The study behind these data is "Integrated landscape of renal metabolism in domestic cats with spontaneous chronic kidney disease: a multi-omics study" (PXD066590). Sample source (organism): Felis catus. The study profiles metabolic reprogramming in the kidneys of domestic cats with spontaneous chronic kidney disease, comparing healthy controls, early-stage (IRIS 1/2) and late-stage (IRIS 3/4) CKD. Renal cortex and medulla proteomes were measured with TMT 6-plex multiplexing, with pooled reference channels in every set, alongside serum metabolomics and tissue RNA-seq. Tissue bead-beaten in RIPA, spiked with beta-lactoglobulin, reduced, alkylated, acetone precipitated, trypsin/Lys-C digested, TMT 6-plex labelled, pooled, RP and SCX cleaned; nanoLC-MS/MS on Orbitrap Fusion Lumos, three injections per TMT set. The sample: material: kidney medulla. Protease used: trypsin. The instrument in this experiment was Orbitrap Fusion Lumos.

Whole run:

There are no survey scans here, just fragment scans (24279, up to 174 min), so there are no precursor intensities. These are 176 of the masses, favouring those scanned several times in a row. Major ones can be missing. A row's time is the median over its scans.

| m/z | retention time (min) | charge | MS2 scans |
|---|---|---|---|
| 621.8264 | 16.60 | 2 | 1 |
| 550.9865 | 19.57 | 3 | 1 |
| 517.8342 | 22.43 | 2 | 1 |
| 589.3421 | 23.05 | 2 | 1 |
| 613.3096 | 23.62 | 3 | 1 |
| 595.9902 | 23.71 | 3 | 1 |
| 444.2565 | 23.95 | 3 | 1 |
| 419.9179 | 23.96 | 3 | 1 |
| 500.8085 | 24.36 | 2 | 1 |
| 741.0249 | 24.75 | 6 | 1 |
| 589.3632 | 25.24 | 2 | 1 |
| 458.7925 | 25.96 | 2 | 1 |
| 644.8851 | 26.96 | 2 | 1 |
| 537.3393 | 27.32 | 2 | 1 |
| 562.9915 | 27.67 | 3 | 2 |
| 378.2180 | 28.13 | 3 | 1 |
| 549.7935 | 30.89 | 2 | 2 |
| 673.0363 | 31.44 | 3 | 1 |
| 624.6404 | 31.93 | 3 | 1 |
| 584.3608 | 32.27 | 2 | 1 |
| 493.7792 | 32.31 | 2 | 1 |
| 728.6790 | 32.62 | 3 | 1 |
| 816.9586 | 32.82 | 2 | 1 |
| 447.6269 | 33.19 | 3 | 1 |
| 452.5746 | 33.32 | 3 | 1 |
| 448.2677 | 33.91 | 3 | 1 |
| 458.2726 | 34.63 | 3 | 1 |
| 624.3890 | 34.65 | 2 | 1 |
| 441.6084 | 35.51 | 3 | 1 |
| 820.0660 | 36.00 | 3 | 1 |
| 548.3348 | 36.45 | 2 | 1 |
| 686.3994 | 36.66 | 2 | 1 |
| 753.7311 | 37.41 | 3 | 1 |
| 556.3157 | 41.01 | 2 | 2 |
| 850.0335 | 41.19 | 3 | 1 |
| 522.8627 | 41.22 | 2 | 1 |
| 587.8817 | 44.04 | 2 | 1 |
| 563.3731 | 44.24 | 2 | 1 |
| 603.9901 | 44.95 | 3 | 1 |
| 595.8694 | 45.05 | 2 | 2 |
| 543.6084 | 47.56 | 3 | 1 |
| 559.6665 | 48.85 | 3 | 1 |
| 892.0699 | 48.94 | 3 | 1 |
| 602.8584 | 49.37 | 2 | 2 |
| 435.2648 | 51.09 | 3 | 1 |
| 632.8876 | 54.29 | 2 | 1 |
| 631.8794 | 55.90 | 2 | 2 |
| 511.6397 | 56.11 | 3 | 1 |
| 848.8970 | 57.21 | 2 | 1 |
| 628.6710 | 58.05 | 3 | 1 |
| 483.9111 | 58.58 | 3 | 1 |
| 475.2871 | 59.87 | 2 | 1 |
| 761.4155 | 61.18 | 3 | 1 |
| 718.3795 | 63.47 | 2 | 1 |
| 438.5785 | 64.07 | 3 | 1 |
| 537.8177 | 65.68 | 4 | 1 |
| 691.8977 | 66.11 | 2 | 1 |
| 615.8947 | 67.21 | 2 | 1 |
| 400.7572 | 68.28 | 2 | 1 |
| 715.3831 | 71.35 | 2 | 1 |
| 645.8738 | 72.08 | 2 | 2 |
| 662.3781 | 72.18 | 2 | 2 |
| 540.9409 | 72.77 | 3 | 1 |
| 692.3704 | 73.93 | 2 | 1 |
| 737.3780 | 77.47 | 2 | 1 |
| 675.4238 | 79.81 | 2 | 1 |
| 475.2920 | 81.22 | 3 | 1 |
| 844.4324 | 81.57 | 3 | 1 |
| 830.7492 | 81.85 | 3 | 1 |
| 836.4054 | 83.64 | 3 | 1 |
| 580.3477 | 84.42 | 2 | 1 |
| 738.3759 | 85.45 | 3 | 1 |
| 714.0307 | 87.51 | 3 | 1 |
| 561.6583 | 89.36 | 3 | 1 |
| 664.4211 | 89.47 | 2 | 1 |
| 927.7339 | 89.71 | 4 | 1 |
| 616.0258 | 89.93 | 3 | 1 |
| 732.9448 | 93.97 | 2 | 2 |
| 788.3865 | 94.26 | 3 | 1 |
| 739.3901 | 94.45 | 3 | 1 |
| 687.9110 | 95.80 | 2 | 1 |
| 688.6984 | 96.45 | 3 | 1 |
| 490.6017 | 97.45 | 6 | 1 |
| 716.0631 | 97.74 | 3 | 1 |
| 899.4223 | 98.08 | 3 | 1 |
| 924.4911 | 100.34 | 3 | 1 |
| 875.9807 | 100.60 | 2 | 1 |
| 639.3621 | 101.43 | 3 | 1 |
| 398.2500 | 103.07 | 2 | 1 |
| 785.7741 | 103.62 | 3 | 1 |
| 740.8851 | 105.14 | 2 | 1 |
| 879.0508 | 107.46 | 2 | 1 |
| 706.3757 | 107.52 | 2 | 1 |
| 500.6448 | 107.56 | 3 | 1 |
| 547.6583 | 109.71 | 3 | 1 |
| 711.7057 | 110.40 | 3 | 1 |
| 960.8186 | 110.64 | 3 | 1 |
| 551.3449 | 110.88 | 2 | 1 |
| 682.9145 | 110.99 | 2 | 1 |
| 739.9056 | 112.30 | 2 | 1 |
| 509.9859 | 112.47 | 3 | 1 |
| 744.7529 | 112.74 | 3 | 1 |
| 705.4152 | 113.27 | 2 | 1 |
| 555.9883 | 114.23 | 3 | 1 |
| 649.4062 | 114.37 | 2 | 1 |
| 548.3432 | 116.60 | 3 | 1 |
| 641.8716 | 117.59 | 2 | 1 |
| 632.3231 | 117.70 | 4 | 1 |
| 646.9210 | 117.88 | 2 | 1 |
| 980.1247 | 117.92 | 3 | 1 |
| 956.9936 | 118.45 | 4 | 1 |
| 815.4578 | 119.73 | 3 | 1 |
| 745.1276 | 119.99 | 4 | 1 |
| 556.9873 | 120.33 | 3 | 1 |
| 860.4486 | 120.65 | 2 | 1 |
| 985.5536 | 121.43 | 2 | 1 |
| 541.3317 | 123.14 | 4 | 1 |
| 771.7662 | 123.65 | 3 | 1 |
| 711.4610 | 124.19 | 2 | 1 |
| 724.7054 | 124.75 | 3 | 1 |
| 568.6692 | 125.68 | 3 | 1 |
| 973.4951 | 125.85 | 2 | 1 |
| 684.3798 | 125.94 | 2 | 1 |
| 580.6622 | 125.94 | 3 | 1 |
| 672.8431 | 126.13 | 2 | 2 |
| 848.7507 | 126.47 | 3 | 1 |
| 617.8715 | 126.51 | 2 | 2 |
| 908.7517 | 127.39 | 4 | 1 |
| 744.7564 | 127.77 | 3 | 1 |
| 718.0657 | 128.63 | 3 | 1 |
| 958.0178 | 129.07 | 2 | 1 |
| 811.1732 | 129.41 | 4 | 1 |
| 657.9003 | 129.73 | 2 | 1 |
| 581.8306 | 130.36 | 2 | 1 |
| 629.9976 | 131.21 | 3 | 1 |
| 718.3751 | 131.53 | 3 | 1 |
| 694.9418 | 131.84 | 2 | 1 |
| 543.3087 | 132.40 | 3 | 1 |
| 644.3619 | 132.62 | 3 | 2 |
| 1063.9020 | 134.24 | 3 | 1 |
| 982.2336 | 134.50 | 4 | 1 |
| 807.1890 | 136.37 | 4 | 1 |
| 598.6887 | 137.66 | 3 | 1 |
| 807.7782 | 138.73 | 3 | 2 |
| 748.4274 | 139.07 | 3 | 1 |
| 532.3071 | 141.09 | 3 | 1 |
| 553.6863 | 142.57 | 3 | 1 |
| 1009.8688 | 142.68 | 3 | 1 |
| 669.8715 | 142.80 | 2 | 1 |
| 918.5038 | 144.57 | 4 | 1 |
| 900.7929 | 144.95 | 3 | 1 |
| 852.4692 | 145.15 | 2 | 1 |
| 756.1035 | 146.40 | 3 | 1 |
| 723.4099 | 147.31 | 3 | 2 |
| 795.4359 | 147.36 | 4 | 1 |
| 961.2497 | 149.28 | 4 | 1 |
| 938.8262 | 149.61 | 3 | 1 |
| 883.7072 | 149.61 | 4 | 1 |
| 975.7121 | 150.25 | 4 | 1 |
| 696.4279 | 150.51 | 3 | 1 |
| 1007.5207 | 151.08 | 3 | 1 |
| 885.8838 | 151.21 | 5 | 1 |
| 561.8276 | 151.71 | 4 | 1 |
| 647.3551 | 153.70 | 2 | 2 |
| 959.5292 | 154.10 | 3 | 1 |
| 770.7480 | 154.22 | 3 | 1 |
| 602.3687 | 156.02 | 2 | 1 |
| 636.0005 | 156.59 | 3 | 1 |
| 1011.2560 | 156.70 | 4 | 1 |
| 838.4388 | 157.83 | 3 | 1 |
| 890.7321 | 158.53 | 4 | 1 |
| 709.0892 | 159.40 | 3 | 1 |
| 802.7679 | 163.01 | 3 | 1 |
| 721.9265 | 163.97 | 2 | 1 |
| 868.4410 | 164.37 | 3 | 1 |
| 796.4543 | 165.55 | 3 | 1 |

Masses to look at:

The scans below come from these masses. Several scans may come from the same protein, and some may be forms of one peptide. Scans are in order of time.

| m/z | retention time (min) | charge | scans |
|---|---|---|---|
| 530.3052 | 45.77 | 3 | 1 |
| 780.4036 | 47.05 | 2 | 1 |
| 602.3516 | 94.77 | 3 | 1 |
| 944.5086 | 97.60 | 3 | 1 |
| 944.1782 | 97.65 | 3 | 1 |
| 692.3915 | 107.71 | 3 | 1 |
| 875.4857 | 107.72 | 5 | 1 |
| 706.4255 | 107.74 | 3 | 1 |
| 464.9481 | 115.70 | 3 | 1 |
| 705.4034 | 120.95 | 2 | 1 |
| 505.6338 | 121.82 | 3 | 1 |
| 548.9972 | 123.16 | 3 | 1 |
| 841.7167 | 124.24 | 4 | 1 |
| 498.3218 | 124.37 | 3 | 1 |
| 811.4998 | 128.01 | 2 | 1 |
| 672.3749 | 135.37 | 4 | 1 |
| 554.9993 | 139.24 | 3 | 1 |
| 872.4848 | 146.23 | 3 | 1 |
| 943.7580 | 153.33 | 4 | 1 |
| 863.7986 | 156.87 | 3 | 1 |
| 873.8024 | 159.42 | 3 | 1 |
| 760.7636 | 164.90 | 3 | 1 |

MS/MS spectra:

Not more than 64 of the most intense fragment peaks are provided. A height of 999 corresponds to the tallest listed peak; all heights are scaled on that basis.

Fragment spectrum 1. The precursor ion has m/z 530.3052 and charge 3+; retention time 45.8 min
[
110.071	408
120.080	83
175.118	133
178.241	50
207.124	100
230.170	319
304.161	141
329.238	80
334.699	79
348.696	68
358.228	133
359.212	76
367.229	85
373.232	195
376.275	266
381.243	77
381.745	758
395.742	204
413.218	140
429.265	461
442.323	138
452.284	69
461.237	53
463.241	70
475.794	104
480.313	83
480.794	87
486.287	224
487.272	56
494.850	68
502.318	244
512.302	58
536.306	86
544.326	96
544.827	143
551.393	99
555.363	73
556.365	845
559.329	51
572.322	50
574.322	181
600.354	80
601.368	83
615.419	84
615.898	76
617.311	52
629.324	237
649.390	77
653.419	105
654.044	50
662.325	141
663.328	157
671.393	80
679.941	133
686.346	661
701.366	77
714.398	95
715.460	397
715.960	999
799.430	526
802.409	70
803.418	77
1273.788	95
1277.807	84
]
Explained peaks:
175.118 → y1 +R
304.161 → y2 +E
629.324 → y5 +PVE
686.346 → y6 +G
799.430 → y7 +L
329.238 → b1 +[TMT6plex]-V
442.323 → b2 +L
556.365 → b3 +N
653.419 → b4 +P
395.742 → b5(2+) +H
452.284 → b6(2+) +L
480.794 → b7(2+) +G
110.071 → imm. H
230.170 → intact tag
Best candidate: [TMT6plex]-VLNPHLGPVEER [secure]
From: C2 domain-containing protein (DYSF, A0ABI7XT33)

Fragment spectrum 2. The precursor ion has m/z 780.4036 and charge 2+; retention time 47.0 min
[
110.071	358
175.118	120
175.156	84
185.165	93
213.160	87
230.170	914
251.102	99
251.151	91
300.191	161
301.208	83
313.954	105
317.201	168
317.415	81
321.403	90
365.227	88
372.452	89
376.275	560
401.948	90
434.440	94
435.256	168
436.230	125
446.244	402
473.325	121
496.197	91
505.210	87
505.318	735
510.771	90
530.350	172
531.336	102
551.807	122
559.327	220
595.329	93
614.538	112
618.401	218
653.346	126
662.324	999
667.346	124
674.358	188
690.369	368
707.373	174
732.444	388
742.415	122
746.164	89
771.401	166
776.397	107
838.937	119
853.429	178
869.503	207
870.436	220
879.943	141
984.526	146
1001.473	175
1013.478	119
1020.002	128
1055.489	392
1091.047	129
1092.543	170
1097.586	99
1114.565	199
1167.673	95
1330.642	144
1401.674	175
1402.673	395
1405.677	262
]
Explained peaks:
376.275 → y1 +K[TMT6plex]
505.318 → y2 +E
707.373 → y4 +SD
870.436 → y5 +Y
1001.473 → y6 +M
1114.565 → y7 +I
317.201 → b1 +[TMT6plex]-S
446.244 → b2 +E
559.327 → b3 +I
690.369 → b4 +M
853.429 → b5 +Y
1055.489 → b7 +SD
531.336 → a3
771.401 → prec-18(2+)
230.170 → intact tag
Best candidate: [TMT6plex]-SEIMYSDEK[TMT6plex] [secure]
From: Alpha-1-acid glycoprotein (ORM1, A0ABI7WZE4)

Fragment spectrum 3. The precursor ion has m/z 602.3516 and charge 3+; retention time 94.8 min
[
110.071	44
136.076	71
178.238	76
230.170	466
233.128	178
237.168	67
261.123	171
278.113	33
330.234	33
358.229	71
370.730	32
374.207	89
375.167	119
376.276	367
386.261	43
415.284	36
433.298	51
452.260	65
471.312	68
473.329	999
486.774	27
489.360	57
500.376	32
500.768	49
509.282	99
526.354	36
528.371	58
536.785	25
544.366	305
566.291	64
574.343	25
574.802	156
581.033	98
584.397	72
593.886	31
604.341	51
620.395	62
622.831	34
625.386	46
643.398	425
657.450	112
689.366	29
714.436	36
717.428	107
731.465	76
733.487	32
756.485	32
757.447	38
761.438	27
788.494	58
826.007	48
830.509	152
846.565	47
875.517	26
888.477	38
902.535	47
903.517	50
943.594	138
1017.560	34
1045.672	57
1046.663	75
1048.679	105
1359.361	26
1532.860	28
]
Explained peaks:
376.276 → y1 +K[TMT6plex]
473.329 → y2 +P
237.168 → y2(2+)
544.366 → y3 +A
657.450 → y4 +L
788.494 → y5 +M
902.535 → y6 +N
415.284 → b2 +K[TMT6plex]G
528.371 → b3 +L
643.398 → b4 +D
370.730 → b5(2+) +P
903.517 → b6 +Y
452.260 → b6(2+)
1017.560 → b7 +N
509.282 → b7(2+)
574.802 → b8(2+) +M
526.354 → y3-18
625.386 → b4-18
500.768 → b7-17(2+)
566.291 → b8-17(2+)
622.831 → b9-17(2+)
500.376 → a3
875.517 → a6
233.128 → internal-PY-28
261.123 → internal-PY
278.113 → internal-YN
375.167 → internal-PYN
136.076 → imm. Y
230.170 → intact tag
Best candidate: K[TMT6plex]GLDPYNMLAPK[TMT6plex] [favoured]; else [TMT6plex]-KGLDPYNMLAPK[TMT6plex] [outside chance]
From: Cytochrome c oxidase subunit 5B, mitochondrial (COX5B, A0ABI7XDT4)

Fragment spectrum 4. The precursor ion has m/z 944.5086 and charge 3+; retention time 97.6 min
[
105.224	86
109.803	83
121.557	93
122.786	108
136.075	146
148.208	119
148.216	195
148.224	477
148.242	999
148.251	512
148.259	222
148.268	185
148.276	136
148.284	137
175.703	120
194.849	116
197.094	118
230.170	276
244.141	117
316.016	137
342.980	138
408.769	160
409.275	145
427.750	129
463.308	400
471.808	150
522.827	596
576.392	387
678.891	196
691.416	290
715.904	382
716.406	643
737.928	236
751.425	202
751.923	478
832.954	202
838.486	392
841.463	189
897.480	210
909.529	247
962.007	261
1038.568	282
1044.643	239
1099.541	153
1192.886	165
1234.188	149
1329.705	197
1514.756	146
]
Explained peaks:
463.308 → y2 +SK[TMT6plex]
576.392 → y3 +I
691.416 → y4 +D
838.486 → y5 +F
909.529 → y6 +A
1038.568 → y7 +E
408.769 → b3(2+) +[TMT6plex]-K[TMT6plex]QT
1044.643 → b5 +ID
522.827 → b5(2+)
715.904 → b9(2+)
751.425 → b10(2+) +A
832.954 → b11(2+) +Y
897.480 → b12(2+) +Q[Deamidated]
962.007 → b13(2+) +E
136.075 → imm. Y
230.170 → intact tag
716.406 → b9(2+)+i
Best candidate: [TMT6plex]-K[TMT6plex]QTIDNSQGAYQ[Deamidated]EAFDISK[TMT6plex] [uncertain]; else [TMT6plex]-K[TMT6plex]QTIDNSQGAYQEAFDISK[TMT6plex] with an M+1 precursor [outside chance]; else [TMT6plex]-K[TMT6plex]QTIDN[Deamidated]SQGAYQEAFDISK[TMT6plex] [outside chance]
From: 14-3-3 protein theta (YWHAB, A0ABI7VTP6)

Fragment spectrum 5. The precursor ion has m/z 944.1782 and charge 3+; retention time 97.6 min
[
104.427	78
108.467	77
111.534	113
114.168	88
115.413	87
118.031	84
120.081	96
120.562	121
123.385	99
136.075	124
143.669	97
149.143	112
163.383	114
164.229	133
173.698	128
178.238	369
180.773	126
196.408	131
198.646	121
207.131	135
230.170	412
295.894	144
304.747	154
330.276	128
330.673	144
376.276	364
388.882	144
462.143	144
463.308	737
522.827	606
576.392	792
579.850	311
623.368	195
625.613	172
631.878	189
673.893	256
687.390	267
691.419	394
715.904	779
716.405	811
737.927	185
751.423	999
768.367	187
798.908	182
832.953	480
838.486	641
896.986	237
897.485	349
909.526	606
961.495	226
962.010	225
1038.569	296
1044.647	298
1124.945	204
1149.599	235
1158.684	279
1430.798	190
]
Explained peaks:
376.276 → y1 +K[TMT6plex]
463.308 → y2 +S
576.392 → y3 +I
691.419 → y4 +D
838.486 → y5 +F
909.526 → y6 +A
1038.569 → y7 +E
1044.647 → b5
522.827 → b5(2+)
1158.684 → b6 +N
579.850 → b6(2+)
623.368 → b7(2+) +S
687.390 → b8(2+) +Q
1430.798 → b9 +G
715.904 → b9(2+)
751.423 → b10(2+) +A
832.953 → b11(2+) +Y
896.986 → b12(2+) +Q
1149.599 → y8-17
120.081 → imm. F
136.075 → imm. Y
230.170 → intact tag
716.405 → b9(2+)+i
897.485 → b12(2+)+i
Best candidate: [TMT6plex]-K[TMT6plex]QTIDNSQGAYQEAFDISK[TMT6plex] [secure]
From: 14-3-3 protein theta (YWHAB, A0ABI7VTP6)

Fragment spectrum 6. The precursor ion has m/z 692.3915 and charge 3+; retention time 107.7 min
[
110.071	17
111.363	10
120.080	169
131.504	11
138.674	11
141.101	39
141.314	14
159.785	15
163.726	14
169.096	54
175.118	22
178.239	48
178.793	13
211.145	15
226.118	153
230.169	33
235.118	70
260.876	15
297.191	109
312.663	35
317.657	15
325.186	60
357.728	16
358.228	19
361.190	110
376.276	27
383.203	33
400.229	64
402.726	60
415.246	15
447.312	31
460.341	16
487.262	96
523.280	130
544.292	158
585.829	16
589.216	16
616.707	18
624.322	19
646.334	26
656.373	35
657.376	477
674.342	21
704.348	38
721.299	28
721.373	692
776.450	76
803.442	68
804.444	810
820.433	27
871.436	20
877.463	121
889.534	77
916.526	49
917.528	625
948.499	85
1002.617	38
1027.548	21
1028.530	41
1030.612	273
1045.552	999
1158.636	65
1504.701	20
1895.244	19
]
Explained peaks:
175.118 → y1 +R
400.229 → y3 +PQ
487.262 → y4 +S
624.322 → y5 +H
312.663 → y5(2+)
721.373 → y6 +P
361.190 → y6(2+)
820.433 → y7 +V
877.463 → y8 +G
948.499 → y9 +A
1045.552 → y10 +P
523.280 → y10(2+)
1158.636 → y11 +L
358.228 → b1 +[TMT6plex]-Q
415.246 → b2 +G
544.292 → b3 +E
657.376 → b4 +I
804.444 → b5 +F
917.528 → b6 +L
1030.612 → b7 +L
383.203 → y3-17
704.348 → y6-17
1027.548 → y10-18
1028.530 → y10-17
776.450 → a5
889.534 → a6
1002.617 → a7
141.101 → internal-PA-28
169.096 → internal-PA
211.145 → internal-LP
226.118 → internal-PQ
235.118 → internal-PH
325.186 → internal-PAGV
110.071 → imm. H
120.080 → imm. F
230.169 → intact tag
Best candidate: [TMT6plex]-QGEIFLLPAGVPHSPQR [secure]
From: 3-hydroxyanthranilate 3,4-dioxygenase (HAAO, A0ABI7XLV2)

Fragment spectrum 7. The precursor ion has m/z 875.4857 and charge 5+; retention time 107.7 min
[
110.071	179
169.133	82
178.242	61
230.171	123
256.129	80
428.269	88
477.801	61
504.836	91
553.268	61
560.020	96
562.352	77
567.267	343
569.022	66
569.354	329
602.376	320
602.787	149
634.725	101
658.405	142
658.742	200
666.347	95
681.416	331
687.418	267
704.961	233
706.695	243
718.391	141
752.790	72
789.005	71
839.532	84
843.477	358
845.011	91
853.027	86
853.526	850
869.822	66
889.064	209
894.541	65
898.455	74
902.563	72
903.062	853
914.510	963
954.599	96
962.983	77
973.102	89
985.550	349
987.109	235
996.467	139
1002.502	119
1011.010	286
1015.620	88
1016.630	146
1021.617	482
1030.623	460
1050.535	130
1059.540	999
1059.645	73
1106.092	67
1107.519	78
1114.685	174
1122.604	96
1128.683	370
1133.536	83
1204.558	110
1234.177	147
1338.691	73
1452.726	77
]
Explained peaks:
718.391 → y6
914.510 → y8 +PV
985.550 → y9 +A
1122.604 → y10 +H
1338.691 → y12 +SE
1452.726 → y13 +N
898.455 → y16(2+) +TLE
1011.010 → y18(2+) +PQ
1059.540 → y19(2+) +P
706.695 → y19(3+)
428.269 → b5(2+)
954.599 → b6 +V
477.801 → b6(2+)
704.961 → b8(2+) +PK[TMT6plex]
789.005 → b10(2+) +PA
853.526 → b11(2+) +E
569.354 → b11(3+)
903.062 → b12(2+) +V
602.376 → b12(3+)
634.725 → b13(3+) +P
987.109 → b14(2+) +A
658.405 → b14(3+)
1030.623 → b15(2+) +S
687.418 → b15(3+)
1128.683 → b17(2+) +PV
752.790 → b17(3+)
1002.502 → y18-17(2+)
1050.535 → y19-18(2+)
845.011 → b11-17(2+)
894.541 → b12-17(2+)
1021.617 → b15-18(2+)
256.129 → internal-PAS
666.347 → internal-PPQTLE
110.071 → imm. H
230.171 → intact tag
658.742 → b14(3+)+i
Best candidate: [TMT6plex]-RVEIQVPK[TMT6plex]PAEVPASPVPPQTLENSEHAPVSQLQSR [secure]
From: Septin-type G domain-containing protein (SEPTIN9, A0ABI8A1R4)

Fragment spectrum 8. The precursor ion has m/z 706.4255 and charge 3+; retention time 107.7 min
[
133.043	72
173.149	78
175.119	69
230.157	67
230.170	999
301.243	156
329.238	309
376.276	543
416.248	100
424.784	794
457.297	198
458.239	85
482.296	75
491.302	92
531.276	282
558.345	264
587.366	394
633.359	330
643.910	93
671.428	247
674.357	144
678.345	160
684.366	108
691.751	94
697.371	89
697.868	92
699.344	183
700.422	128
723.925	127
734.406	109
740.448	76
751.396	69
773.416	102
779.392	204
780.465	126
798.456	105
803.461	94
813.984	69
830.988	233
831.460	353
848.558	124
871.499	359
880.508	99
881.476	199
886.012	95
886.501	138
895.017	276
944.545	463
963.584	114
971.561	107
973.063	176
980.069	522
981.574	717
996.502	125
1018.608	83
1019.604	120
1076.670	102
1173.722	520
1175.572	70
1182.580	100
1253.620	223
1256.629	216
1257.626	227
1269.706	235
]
Explained peaks:
376.276 → y1 +K[TMT6plex]
491.302 → y2 +D
848.558 → y3 +K[TMT6plex]
424.784 → y3(2+)
963.584 → y4 +D
482.296 → y4(2+)
1076.670 → y5 +L
1173.722 → y6 +P
587.366 → y6(2+)
643.910 → y7(2+) +L
723.925 → y8(2+) +C[Carbamidomethyl]
780.465 → y9(2+) +L
830.988 → y10(2+) +T
895.017 → y11(2+) +Q
329.238 → b1 +[TMT6plex]-V
457.297 → b2 +Q
558.345 → b3 +T
671.428 → b4 +L
831.460 → b5 +C[Carbamidomethyl]
944.545 → b6 +L
1269.706 → b9 +PLD
813.984 → b10(2+) +K[TMT6plex]
871.499 → b11(2+) +D
886.012 → y11-18(2+)
886.501 → y11-17(2+)
301.243 → a1
803.461 → a5
700.422 → prec-18(3+)
798.456 → internal-PLDK[TMT6plex]D
133.043 → imm. C(cam)
230.170 → intact tag
Best candidate: [TMT6plex]-VQTLC[Carbamidomethyl]LPLDK[TMT6plex]DK[TMT6plex] [secure]
From: Plasmalemma vesicle associated protein (PLVAP, A0ABI8A7S7)
Probable co-eluting peptide: [TMT6plex]-WDFTPC[Carbamidomethyl]K[TMT6plex] [z=2] - b2 531.276, y3 633.359, b3 678.345, y4 734.406, b4 779.392, y5 881.476, y6 996.502

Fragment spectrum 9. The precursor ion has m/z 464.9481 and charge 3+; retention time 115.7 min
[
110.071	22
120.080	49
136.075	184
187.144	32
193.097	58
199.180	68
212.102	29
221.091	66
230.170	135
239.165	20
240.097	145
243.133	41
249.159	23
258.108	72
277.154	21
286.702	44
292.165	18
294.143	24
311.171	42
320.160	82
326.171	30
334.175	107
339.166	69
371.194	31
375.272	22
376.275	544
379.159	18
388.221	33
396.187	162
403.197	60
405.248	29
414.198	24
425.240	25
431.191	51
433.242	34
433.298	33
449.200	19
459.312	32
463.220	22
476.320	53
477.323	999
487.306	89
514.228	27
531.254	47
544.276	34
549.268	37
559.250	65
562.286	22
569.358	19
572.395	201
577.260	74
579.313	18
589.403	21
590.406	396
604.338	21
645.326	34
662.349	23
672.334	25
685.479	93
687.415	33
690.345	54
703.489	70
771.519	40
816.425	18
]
Explained peaks:
376.275 → y1 +K[TMT6plex]
477.323 → y2 +T
239.165 → y2(2+)
590.406 → y3 +L
703.489 → y4 +L
258.108 → b2 +EQ
414.198 → b4 +VG
577.260 → b5 +Y
690.345 → b6 +L
459.312 → y2-18
572.395 → y3-18
286.702 → y3-18(2+)
685.479 → y4-18
240.097 → b2-18
339.166 → b3-18
396.187 → b4-18
559.250 → b5-18
672.334 → b6-18
549.268 → a5
662.349 → a6
193.097 → internal-GY-28
221.091 → internal-GY
249.159 → internal-YL-28
277.154 → internal-YL
320.160 → internal-VGY
334.175 → internal-GYL
433.242 → internal-VGYL
136.075 → imm. Y
230.170 → intact tag
Best candidate: EQVGYLLLTK[TMT6plex] [secure]
From: Alpha-1-acid glycoprotein (ORM1, A0ABI7WZE4)

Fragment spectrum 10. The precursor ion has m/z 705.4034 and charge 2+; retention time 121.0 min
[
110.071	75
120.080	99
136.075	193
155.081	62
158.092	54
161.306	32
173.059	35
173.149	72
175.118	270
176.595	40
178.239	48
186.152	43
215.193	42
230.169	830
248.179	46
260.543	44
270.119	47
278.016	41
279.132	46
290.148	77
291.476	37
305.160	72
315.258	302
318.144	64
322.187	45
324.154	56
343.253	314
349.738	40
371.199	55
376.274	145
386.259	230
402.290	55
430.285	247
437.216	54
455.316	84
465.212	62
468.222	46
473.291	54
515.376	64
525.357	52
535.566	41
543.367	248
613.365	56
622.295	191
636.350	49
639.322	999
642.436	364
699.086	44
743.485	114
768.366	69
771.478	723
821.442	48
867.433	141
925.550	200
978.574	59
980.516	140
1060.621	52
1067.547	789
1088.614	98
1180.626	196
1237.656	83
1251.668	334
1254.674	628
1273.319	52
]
Explained peaks:
175.118 → y1 +R
322.187 → y2 +F
639.322 → y5 +PGY
768.366 → y6 +E
867.433 → y7 +V
980.516 → y8 +I
1067.547 → y9 +S
343.253 → b1 +[TMT6plex]-I
430.285 → b2 +S
543.367 → b3 +I
642.436 → b4 +V
771.478 → b5 +E
925.550 → b7 +PG
1088.614 → b8 +Y
158.092 → y1-17
305.160 → y2-17
468.222 → y3-17
622.295 → y5-17
525.357 → b3-18
315.258 → a1
402.290 → a2
515.376 → a3
743.485 → a5
1060.621 → a8
155.081 → internal-PG
318.144 → internal-PGY
465.212 → internal-PGYF
120.080 → imm. F
136.075 → imm. Y
230.169 → intact tag
Best candidate: [TMT6plex]-ISIVEPGYFR [secure]
From: Hydroxysteroid 17-beta dehydrogenase 6 (HSD17B6, A0ABI7X751)

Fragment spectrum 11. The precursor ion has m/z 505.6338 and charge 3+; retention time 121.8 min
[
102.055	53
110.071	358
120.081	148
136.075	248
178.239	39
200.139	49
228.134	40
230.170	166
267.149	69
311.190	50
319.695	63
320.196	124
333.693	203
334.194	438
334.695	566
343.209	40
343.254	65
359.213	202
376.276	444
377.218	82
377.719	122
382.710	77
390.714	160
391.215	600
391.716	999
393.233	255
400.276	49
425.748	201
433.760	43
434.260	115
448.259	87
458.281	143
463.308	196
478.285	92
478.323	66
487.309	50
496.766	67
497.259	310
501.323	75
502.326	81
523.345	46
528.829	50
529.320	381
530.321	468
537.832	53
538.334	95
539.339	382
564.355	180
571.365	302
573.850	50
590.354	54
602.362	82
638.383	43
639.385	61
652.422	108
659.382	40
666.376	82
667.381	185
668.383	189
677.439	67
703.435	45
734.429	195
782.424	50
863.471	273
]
Explained peaks:
376.276 → y1 +K[TMT6plex]
539.339 → y2 +Y
652.422 → y3 +L
359.213 → b1 +[TMT6plex]-E
458.281 → b2 +V
571.365 → b3 +L
734.429 → b4 +Y
863.471 → b5 +E
102.055 → imm. E
136.075 → imm. Y
230.170 → intact tag
Best candidate: [TMT6plex]-EVLYELYK[TMT6plex] [secure]
From: V-type proton ATPase subunit C (ATP6V1C1, A0ABI7Y5Y2)

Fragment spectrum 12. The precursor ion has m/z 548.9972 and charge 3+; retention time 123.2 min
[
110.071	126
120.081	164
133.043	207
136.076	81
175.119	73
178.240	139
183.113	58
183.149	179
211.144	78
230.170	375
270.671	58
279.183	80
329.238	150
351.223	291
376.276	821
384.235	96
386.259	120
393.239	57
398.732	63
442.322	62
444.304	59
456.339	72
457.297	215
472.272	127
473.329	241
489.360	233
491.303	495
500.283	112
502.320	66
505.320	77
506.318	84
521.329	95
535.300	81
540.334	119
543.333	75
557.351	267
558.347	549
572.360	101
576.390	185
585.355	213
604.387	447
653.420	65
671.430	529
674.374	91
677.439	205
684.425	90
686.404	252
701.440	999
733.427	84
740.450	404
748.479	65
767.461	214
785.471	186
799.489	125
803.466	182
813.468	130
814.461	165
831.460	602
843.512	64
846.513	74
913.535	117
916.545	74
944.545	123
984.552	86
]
Compared with scan 8, the neutral mass is about 472.28 Da lighter. Recurring here: that scan's b1, b2, b3, b4, b5, b6, y1 and y2. Shifted by that mass, divided by the ion's charge: scan 8's y5 to 604.387 (y3 here), y6 to 701.440 (y4 here), y6(2+) to 351.223 (y4(2+) here).
Explained peaks:
376.276 → y1 +K[TMT6plex]
491.303 → y2 +D
604.387 → y3 +L
701.440 → y4 +P
351.223 → y4(2+)
329.238 → b1 +[TMT6plex]-V
457.297 → b2 +Q
558.347 → b3 +T
671.430 → b4 +L
831.460 → b5 +C[Carbamidomethyl]
944.545 → b6 +L
540.334 → b3-18
653.420 → b4-18
803.466 → a5
916.545 → a6
183.149 → internal-LP-28
211.144 → internal-LP
133.043 → imm. C(cam)
230.170 → intact tag
Best candidate: [TMT6plex]-VQTLC[Carbamidomethyl]LPLDK[TMT6plex] [secure]
From: Plasmalemma vesicle associated protein (PLVAP, A0ABI8A7S7)

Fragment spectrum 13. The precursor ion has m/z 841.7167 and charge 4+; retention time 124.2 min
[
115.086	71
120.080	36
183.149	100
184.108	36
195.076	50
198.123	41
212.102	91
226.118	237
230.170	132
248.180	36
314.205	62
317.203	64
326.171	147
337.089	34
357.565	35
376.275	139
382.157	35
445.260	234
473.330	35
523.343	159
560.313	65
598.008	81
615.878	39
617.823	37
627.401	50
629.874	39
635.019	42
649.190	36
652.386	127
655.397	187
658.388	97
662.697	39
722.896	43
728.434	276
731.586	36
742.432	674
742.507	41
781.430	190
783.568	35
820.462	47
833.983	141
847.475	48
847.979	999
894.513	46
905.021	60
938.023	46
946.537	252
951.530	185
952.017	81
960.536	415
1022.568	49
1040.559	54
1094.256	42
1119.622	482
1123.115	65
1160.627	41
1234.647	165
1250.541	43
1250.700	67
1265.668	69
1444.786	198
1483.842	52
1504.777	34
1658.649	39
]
Explained peaks:
376.275 → y1 +K[TMT6plex]
523.343 → y2 +F
652.386 → y3 +E
781.430 → y4 +E
894.513 → y5 +L
951.530 → y6 +G
1022.568 → y7 +A
1119.622 → y8 +P
560.313 → y8(2+)
1234.647 → y9 +D
617.823 → y9(2+)
1444.786 → y11 +PI
722.896 → y11(2+)
317.203 → b1 +[TMT6plex]-S
445.260 → b2 +Q
655.397 → b4 +PI
629.874 → b10(2+)
658.388 → b11(2+) +G
742.432 → b13(2+) +PA
847.979 → b15(2+) +PN
960.536 → b17(2+) +PQ
1123.115 → b20(2+) +PID
952.017 → b17-17(2+)
627.401 → a4
184.108 → internal-PN-28
198.123 → internal-QP-28
212.102 → internal-PN
226.118 → internal-QP
326.171 → internal-PID
120.080 → imm. F
230.170 → intact tag
Best candidate: [TMT6plex]-SQPIPGPRPVGPAPNPQPIDPAGLEEFK[TMT6plex] [secure]
From: Plasmalemma vesicle associated protein (PLVAP, A0ABI8A7S7)

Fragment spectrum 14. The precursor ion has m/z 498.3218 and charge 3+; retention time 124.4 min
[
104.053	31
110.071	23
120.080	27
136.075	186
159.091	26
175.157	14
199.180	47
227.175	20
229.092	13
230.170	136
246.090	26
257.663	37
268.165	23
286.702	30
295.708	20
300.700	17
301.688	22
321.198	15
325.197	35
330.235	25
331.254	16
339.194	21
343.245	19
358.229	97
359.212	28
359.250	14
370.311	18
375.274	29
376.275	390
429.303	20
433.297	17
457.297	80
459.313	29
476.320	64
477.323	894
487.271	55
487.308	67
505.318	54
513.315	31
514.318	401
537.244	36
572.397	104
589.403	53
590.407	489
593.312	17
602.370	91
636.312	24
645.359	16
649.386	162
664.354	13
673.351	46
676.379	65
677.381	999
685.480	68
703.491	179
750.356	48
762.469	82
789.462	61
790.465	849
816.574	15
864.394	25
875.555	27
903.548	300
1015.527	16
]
Compared with scan 9, the neutral mass is about 100.12 Da heavier. Shared peaks include that scan's y1, y2, y3 and y4. Moved by the same mass: scan 9's b2 to 358.229 (b1 here), b4 to 514.318 (b3 here), b5 to 677.381 (b4 here), b6 to 790.465 (b5 here).
Explained peaks:
376.275 → y1 +K[TMT6plex]
477.323 → y2 +T
590.407 → y3 +L
295.708 → y3(2+)
703.491 → y4 +L
816.574 → y5 +L
358.229 → b1 +[TMT6plex]-Q
457.297 → b2 +V
514.318 → b3 +G
677.381 → b4 +Y
790.465 → b5 +L
903.548 → b6 +L
359.250 → y1-17
459.313 → y2-18
572.397 → y3-18
286.702 → y3-18(2+)
685.480 → y4-18
343.245 → y4-18(2+)
330.235 → a1
429.303 → a2
649.386 → a4
762.469 → a5
875.555 → a6
199.180 → internal-LL-28
227.175 → internal-LL
136.075 → imm. Y
230.170 → intact tag
Best candidate: [TMT6plex]-QVGYLLLTK[TMT6plex] [secure]
From: Alpha-1-acid glycoprotein (ORM1, A0ABI7WZE4)

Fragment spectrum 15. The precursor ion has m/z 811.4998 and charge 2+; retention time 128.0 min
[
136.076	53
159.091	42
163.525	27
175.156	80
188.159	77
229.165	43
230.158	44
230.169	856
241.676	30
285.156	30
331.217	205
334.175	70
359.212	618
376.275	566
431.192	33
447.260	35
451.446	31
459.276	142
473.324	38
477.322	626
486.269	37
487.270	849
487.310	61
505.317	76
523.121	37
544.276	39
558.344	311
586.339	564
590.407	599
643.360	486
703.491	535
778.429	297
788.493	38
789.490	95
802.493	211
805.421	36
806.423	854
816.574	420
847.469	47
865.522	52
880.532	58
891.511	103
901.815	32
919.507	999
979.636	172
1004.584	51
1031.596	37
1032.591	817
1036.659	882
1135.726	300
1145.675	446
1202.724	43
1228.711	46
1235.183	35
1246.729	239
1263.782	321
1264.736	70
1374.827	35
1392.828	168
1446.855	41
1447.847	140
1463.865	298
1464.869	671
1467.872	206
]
Relative to scan 9, the neutral mass is about 229.16 Da heavier. The peaks in common include scan 9's y1, y2, y3 and y4. Shifted by that mass: that scan's b2 to 487.270, b4 to 643.360, b5 to 806.423, b6 to 919.507.
Explained peaks:
376.275 → y1 +K[TMT6plex]
477.322 → y2 +T
590.407 → y3 +L
703.491 → y4 +L
816.574 → y5 +L
979.636 → y6 +Y
1036.659 → y7 +G
1135.726 → y8 +V
1263.782 → y9 +Q
359.212 → b1 +[TMT6plex]-E
487.270 → b2 +Q
586.339 → b3 +V
643.360 → b4 +G
806.423 → b5 +Y
919.507 → b6 +L
1032.591 → b7 +L
1145.675 → b8 +L
1246.729 → b9 +T
1228.711 → b9-18
331.217 → a1
459.276 → a2
558.344 → a3
778.429 → a5
891.511 → a6
802.493 → prec-18(2+)
285.156 → internal-QVG
334.175 → internal-GYL
447.260 → internal-GYLL
136.076 → imm. Y
230.169 → intact tag
Best candidate: [TMT6plex]-EQVGYLLLTK[TMT6plex] [secure]
From: Alpha-1-acid glycoprotein (ORM1, A0ABI7WZE4)

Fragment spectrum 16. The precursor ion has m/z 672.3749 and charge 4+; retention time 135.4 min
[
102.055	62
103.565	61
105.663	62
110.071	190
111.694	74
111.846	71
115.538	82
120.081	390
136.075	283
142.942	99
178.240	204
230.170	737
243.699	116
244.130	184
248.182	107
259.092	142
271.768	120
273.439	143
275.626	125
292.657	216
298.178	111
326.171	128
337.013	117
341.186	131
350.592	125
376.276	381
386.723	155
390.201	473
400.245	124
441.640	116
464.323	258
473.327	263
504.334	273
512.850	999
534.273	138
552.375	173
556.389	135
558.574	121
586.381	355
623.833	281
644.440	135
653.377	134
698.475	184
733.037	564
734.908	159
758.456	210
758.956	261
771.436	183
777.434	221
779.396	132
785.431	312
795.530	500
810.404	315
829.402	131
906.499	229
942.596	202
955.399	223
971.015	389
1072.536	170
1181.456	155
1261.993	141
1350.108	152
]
Explained peaks:
376.276 → y1 +K[TMT6plex]
504.334 → y3 +AG
653.377 → b7(2+)
734.908 → b8(2+) +Y
785.431 → b9(2+) +T
906.499 → b11(2+) +IE
971.015 → b12(2+) +E
102.055 → imm. E
120.081 → imm. F
136.075 → imm. Y
230.170 → intact tag
Best candidate: [TMT6plex]-VVFEDK[TMT6plex]EYTIEEIEAGK[TMT6plex] [probable]
From: C2 domain-containing protein (DYSF, A0ABI7XT33)

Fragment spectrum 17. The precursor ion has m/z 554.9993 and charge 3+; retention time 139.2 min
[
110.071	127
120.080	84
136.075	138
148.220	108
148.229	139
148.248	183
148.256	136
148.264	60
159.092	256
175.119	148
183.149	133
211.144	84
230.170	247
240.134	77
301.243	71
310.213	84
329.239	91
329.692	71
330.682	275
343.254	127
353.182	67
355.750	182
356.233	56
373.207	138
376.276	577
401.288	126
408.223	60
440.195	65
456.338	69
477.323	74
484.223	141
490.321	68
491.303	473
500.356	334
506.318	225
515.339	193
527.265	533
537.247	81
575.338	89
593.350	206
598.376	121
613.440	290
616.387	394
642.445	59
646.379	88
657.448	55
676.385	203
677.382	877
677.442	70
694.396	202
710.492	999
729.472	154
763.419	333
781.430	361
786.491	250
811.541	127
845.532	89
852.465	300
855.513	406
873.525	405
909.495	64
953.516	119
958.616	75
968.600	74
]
Explained peaks:
376.276 → y1 +K[TMT6plex]
491.303 → y2 +D
677.382 → y3 +W
329.239 → b1 +[TMT6plex]-V
515.339 → b3 +SV
616.387 → b4 +T
729.472 → b5 +L
786.491 → b6 +G
873.525 → b7 +S
330.682 → y3-17(2+)
598.376 → b4-18
855.513 → b7-18
968.600 → b8-18
301.243 → a1
845.532 → a7
159.092 → imm. W
230.170 → intact tag
Best candidate: [TMT6plex]-VSVTLGSIWDK[TMT6plex] [secure]
From: Glucosidase II alpha subunit (GANAB, A0ABI8ARJ5)

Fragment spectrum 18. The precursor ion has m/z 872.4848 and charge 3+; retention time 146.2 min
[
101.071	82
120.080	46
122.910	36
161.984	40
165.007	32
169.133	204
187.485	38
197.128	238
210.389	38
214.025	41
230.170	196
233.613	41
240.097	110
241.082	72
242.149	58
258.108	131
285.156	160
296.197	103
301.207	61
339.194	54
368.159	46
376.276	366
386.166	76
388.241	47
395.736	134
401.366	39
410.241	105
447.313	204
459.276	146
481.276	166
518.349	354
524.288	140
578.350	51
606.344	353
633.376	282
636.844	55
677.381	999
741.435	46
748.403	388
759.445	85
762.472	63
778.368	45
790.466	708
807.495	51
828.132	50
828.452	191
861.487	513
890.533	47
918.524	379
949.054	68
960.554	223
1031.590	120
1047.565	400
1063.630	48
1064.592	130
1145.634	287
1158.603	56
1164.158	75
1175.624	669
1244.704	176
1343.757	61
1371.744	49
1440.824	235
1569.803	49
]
Explained peaks:
376.276 → y1 +K[TMT6plex]
447.313 → y2 +A
518.349 → y3 +A
633.376 → y4 +D
748.403 → y5 +D
861.487 → y6 +I
960.554 → y7 +V
1031.590 → y8 +A
1145.634 → y9 +N
1244.704 → y10 +V
1440.824 → y12 +PV
301.207 → b1 +[TMT6plex]-A
388.241 → b2 +S
459.276 → b3 +A
606.344 → b4 +F
677.381 → b5 +A
790.466 → b6 +L
918.524 → b7 +Q
1047.565 → b8 +E
1175.624 → b9 +Q
1371.744 → b11 +PV
1158.603 → b9-17
578.350 → a4
762.472 → a6
890.533 → a7
1343.757 → a11
169.133 → internal-PV-28
197.128 → internal-PV
240.097 → internal-QE-18
242.149 → internal-LQ
258.108 → internal-QE
285.156 → internal-VNA
296.197 → internal-PVV
368.159 → internal-QEQ-18
386.166 → internal-QEQ
410.241 → internal-PVVN
481.276 → internal-PVVNA
101.071 → imm. Q
120.080 → imm. F
230.170 → intact tag
Best candidate: [TMT6plex]-ASAFALQEQPVVNAVIDDAAK[TMT6plex] [secure]
From: Dihydrolipoyllysine-residue succinyltransferase component of 2-oxoglutarate dehydrogenase complex, mitochondrial (DLST, A0ABI8ACZ6)

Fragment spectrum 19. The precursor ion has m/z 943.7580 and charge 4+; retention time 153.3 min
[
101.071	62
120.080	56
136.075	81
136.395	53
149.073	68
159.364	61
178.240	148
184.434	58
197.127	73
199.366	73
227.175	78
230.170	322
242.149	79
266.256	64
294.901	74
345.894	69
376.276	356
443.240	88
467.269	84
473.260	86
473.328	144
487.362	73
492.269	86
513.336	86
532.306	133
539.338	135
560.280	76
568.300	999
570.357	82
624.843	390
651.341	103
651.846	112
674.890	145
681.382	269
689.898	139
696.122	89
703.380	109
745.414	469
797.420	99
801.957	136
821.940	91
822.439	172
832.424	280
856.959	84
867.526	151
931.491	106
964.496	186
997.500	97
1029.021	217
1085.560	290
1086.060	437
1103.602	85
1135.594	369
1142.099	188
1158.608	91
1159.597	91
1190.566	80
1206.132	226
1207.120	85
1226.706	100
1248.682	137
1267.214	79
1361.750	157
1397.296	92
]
Explained peaks:
376.276 → y1 +K[TMT6plex]
539.338 → y2 +Y
797.420 → y4 +EE
997.500 → y6 +EA
964.496 → y12(2+)
1029.021 → y13(2+) +E
1085.560 → y14(2+) +L
1142.099 → y15(2+) +L
1206.132 → y16(2+) +Q
467.269 → b6(2+)
1135.594 → b8 +SD
568.300 → b8(2+)
1248.682 → b9 +L
624.843 → b9(2+)
1361.750 → b10 +L
681.382 → b10(2+)
745.414 → b11(2+) +Q
801.957 → b12(2+) +L
1267.214 → b18(2+)
227.175 → internal-LL
242.149 → internal-LQ
703.380 → internal-ESEK[TMT6plex]
101.071 → imm. Q
136.075 → imm. Y
230.170 → intact tag
1086.060 → y14(2+)+i
Best candidate: [TMT6plex]-RLEAAYSDLLQLLESEK[TMT6plex]DLEEAEEYK[TMT6plex] [secure]
From: Tubulin-specific chaperone A (TBCA, A0ABI7YUD5)

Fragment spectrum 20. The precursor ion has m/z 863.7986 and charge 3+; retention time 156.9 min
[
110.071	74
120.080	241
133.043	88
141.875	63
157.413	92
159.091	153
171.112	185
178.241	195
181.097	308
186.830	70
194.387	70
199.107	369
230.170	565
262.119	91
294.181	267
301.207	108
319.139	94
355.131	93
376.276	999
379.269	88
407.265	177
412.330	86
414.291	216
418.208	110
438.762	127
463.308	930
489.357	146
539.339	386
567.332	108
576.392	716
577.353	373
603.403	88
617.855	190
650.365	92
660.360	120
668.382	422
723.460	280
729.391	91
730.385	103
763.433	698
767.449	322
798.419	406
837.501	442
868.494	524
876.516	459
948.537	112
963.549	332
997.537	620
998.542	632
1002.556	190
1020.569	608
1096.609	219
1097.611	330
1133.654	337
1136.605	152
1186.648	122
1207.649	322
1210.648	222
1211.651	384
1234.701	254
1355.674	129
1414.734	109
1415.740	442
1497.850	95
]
Explained peaks:
376.276 → y1 +K[TMT6plex]
463.308 → y2 +S
576.392 → y3 +I
723.460 → y4 +F
837.501 → y5 +N
1355.674 → y9
301.207 → b1 +[TMT6plex]-A
414.291 → b2 +L
577.353 → b3 +Y
763.433 → b4 +W
876.516 → b5 +L
963.549 → b6 +S
1020.569 → b7 +G
1133.654 → b8 +L
1234.701 → b9 +T
948.537 → y6-17
1002.556 → b7-18
171.112 → internal-GL
262.119 → internal-NF
120.080 → imm. F
133.043 → imm. C(cam)
159.091 → imm. W
230.170 → intact tag
Best candidate: [TMT6plex]-ALYWLSGLTC[Carbamidomethyl]TEQNFISK[TMT6plex] [secure]
From: S-formylglutathione hydrolase (ESD, A0ABI7ZFB1)

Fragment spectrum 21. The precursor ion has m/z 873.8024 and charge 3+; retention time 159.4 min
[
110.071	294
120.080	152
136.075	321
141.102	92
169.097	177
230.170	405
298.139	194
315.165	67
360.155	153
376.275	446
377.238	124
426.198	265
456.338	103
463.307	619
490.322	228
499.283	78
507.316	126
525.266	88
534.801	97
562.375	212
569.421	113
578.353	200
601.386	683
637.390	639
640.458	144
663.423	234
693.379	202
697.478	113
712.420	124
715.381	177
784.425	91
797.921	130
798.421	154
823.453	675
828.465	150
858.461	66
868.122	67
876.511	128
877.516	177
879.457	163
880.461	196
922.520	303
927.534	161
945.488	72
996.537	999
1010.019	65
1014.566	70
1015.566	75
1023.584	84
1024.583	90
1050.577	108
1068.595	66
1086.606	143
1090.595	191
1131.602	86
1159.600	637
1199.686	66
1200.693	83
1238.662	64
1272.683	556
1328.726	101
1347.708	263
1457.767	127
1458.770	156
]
Explained peaks:
376.275 → y1 +K[TMT6plex]
463.307 → y2 +S
562.375 → y3 +V
663.423 → y4 +T
823.453 → y5 +C[Carbamidomethyl]
922.520 → y6 +V
1050.577 → y7 +Q
1347.708 → y10 +PAE
377.238 → b1 +[TMT6plex]-F
490.322 → b2 +I
637.390 → b3 +F
996.537 → b6 +PFD
1159.600 → b7 +Y
1272.683 → b8 +L
1131.602 → a7
868.122 → prec-17(3+)
141.102 → internal-PA-28
169.097 → internal-PA
298.139 → internal-PAE
360.155 → internal-PFD
426.198 → internal-PAEQ
525.266 → internal-PAEQV
120.080 → imm. F
136.075 → imm. Y
230.170 → intact tag
Best candidate: [TMT6plex]-FIFPFDYLPAEQVC[Carbamidomethyl]TVSK[TMT6plex] [secure]
From: C2 domain-containing protein (DYSF, A0ABI7XT33)
Probable co-eluting peptide: [TMT6plex]-LLLAGYDDFNC[Carbamidomethyl]NIWDAMK[TMT6plex] [z=3] - b2 456.338, y2 507.316, b3 569.421, y3 578.353, b4 640.458, y4 693.379, b5 697.478, y5 879.457, b8 1090.595

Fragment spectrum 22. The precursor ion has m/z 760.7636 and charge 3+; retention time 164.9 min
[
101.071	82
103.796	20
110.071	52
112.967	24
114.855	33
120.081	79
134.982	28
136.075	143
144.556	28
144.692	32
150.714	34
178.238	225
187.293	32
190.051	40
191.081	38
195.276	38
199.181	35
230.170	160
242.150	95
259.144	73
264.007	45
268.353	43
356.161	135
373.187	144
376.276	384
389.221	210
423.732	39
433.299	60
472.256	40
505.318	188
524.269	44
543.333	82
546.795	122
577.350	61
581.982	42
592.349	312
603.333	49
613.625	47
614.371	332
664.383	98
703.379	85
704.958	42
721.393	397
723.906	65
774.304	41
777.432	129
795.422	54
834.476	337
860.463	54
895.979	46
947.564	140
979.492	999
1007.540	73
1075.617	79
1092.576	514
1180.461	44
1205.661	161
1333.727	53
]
Explained peaks:
376.276 → y1 +K[TMT6plex]
505.318 → y2 +E
592.349 → y3 +S
721.393 → y4 +E
834.476 → y5 +L
947.564 → y6 +L
1075.617 → y7 +Q
543.333 → b3 +[TMT6plex]-LEA
614.371 → b4 +A
777.432 → b5 +Y
979.492 → b7 +SD
1092.576 → b8 +L
1205.661 → b9 +L
1333.727 → b10 +Q
703.379 → y4-18
860.463 → y13-18(2+)
242.150 → internal-LQ
101.071 → imm. Q
136.075 → imm. Y
230.170 → intact tag
Best candidate: [TMT6plex]-LEAAYSDLLQLLESEK[TMT6plex] [secure]
From: Tubulin-specific chaperone A (TBCA, A0ABI7YUD5)

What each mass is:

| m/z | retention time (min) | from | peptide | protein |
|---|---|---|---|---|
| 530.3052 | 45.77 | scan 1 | [TMT6plex]-VLNPHLGPVEER | DYSF |
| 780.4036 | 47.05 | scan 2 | [TMT6plex]-SEIMYSDEK[TMT6plex] | ORM1 |
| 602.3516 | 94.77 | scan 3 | K[TMT6plex]GLDPYNMLAPK[TMT6plex] (site uncertain) | COX5B |
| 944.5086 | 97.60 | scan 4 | [TMT6plex]-K[TMT6plex]QTIDNSQGAYQ[Deamidated]EAFDISK[TMT6plex] (modification uncertain) | YWHAB |
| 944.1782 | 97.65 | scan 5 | [TMT6plex]-K[TMT6plex]QTIDNSQGAYQEAFDISK[TMT6plex] | YWHAB |
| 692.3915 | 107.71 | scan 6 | [TMT6plex]-QGEIFLLPAGVPHSPQR | HAAO |
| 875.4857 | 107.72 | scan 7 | [TMT6plex]-RVEIQVPK[TMT6plex]PAEVPASPVPPQTLENSEHAPVSQLQSR | SEPTIN9 |
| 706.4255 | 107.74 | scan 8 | [TMT6plex]-VQTLC[Carbamidomethyl]LPLDK[TMT6plex]DK[TMT6plex] | PLVAP |
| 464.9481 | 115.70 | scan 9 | EQVGYLLLTK[TMT6plex] | ORM1 |
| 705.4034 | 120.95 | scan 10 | [TMT6plex]-ISIVEPGYFR | HSD17B6 |
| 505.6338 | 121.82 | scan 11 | [TMT6plex]-EVLYELYK[TMT6plex] | ATP6V1C1 |
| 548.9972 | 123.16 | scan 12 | [TMT6plex]-VQTLC[Carbamidomethyl]LPLDK[TMT6plex] | PLVAP |
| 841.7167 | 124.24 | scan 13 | [TMT6plex]-SQPIPGPRPVGPAPNPQPIDPAGLEEFK[TMT6plex] | PLVAP |
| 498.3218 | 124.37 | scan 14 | [TMT6plex]-QVGYLLLTK[TMT6plex] | ORM1 |
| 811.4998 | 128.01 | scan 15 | [TMT6plex]-EQVGYLLLTK[TMT6plex] | ORM1 |
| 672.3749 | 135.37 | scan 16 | [TMT6plex]-VVFEDK[TMT6plex]EYTIEEIEAGK[TMT6plex] | DYSF |
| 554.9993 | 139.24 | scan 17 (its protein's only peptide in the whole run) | [TMT6plex]-VSVTLGSIWDK[TMT6plex] | GANAB (rests on one peptide) |
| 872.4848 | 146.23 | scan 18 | [TMT6plex]-ASAFALQEQPVVNAVIDDAAK[TMT6plex] | DLST |
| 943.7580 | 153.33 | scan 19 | [TMT6plex]-RLEAAYSDLLQLLESEK[TMT6plex]DLEEAEEYK[TMT6plex] | TBCA |
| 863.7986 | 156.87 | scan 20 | [TMT6plex]-ALYWLSGLTC[Carbamidomethyl]TEQNFISK[TMT6plex] | ESD |
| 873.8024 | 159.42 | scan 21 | [TMT6plex]-FIFPFDYLPAEQVC[Carbamidomethyl]TVSK[TMT6plex] | DYSF |
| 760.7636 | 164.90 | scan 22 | [TMT6plex]-LEAAYSDLLQLLESEK[TMT6plex] | TBCA |

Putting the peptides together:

- Scans 1, 16 and 21: 3 peptides of C2 domain-containing protein (DYSF, A0ABI7XT33). These scans cover residues 1762-1790 and 1912-1929 of its 2121 residues.
- Scans 2, 9, 14 and 15: 3 peptides of Alpha-1-acid glycoprotein (ORM1, A0ABI7WZE4). These scans cover residues 114-123 and 171-179 of its 201 residues.
- Scans 8, 12 and 13: 3 peptides of Plasmalemma vesicle associated protein (PLVAP, A0ABI8A7S7). These scans cover residues 220-231 and 393-420 of its 481 residues.
- Scans 19 and 22: 2 peptides of Tubulin-specific chaperone A (TBCA, A0ABI7YUD5). These scans cover residues 70-95 of its 108 residues.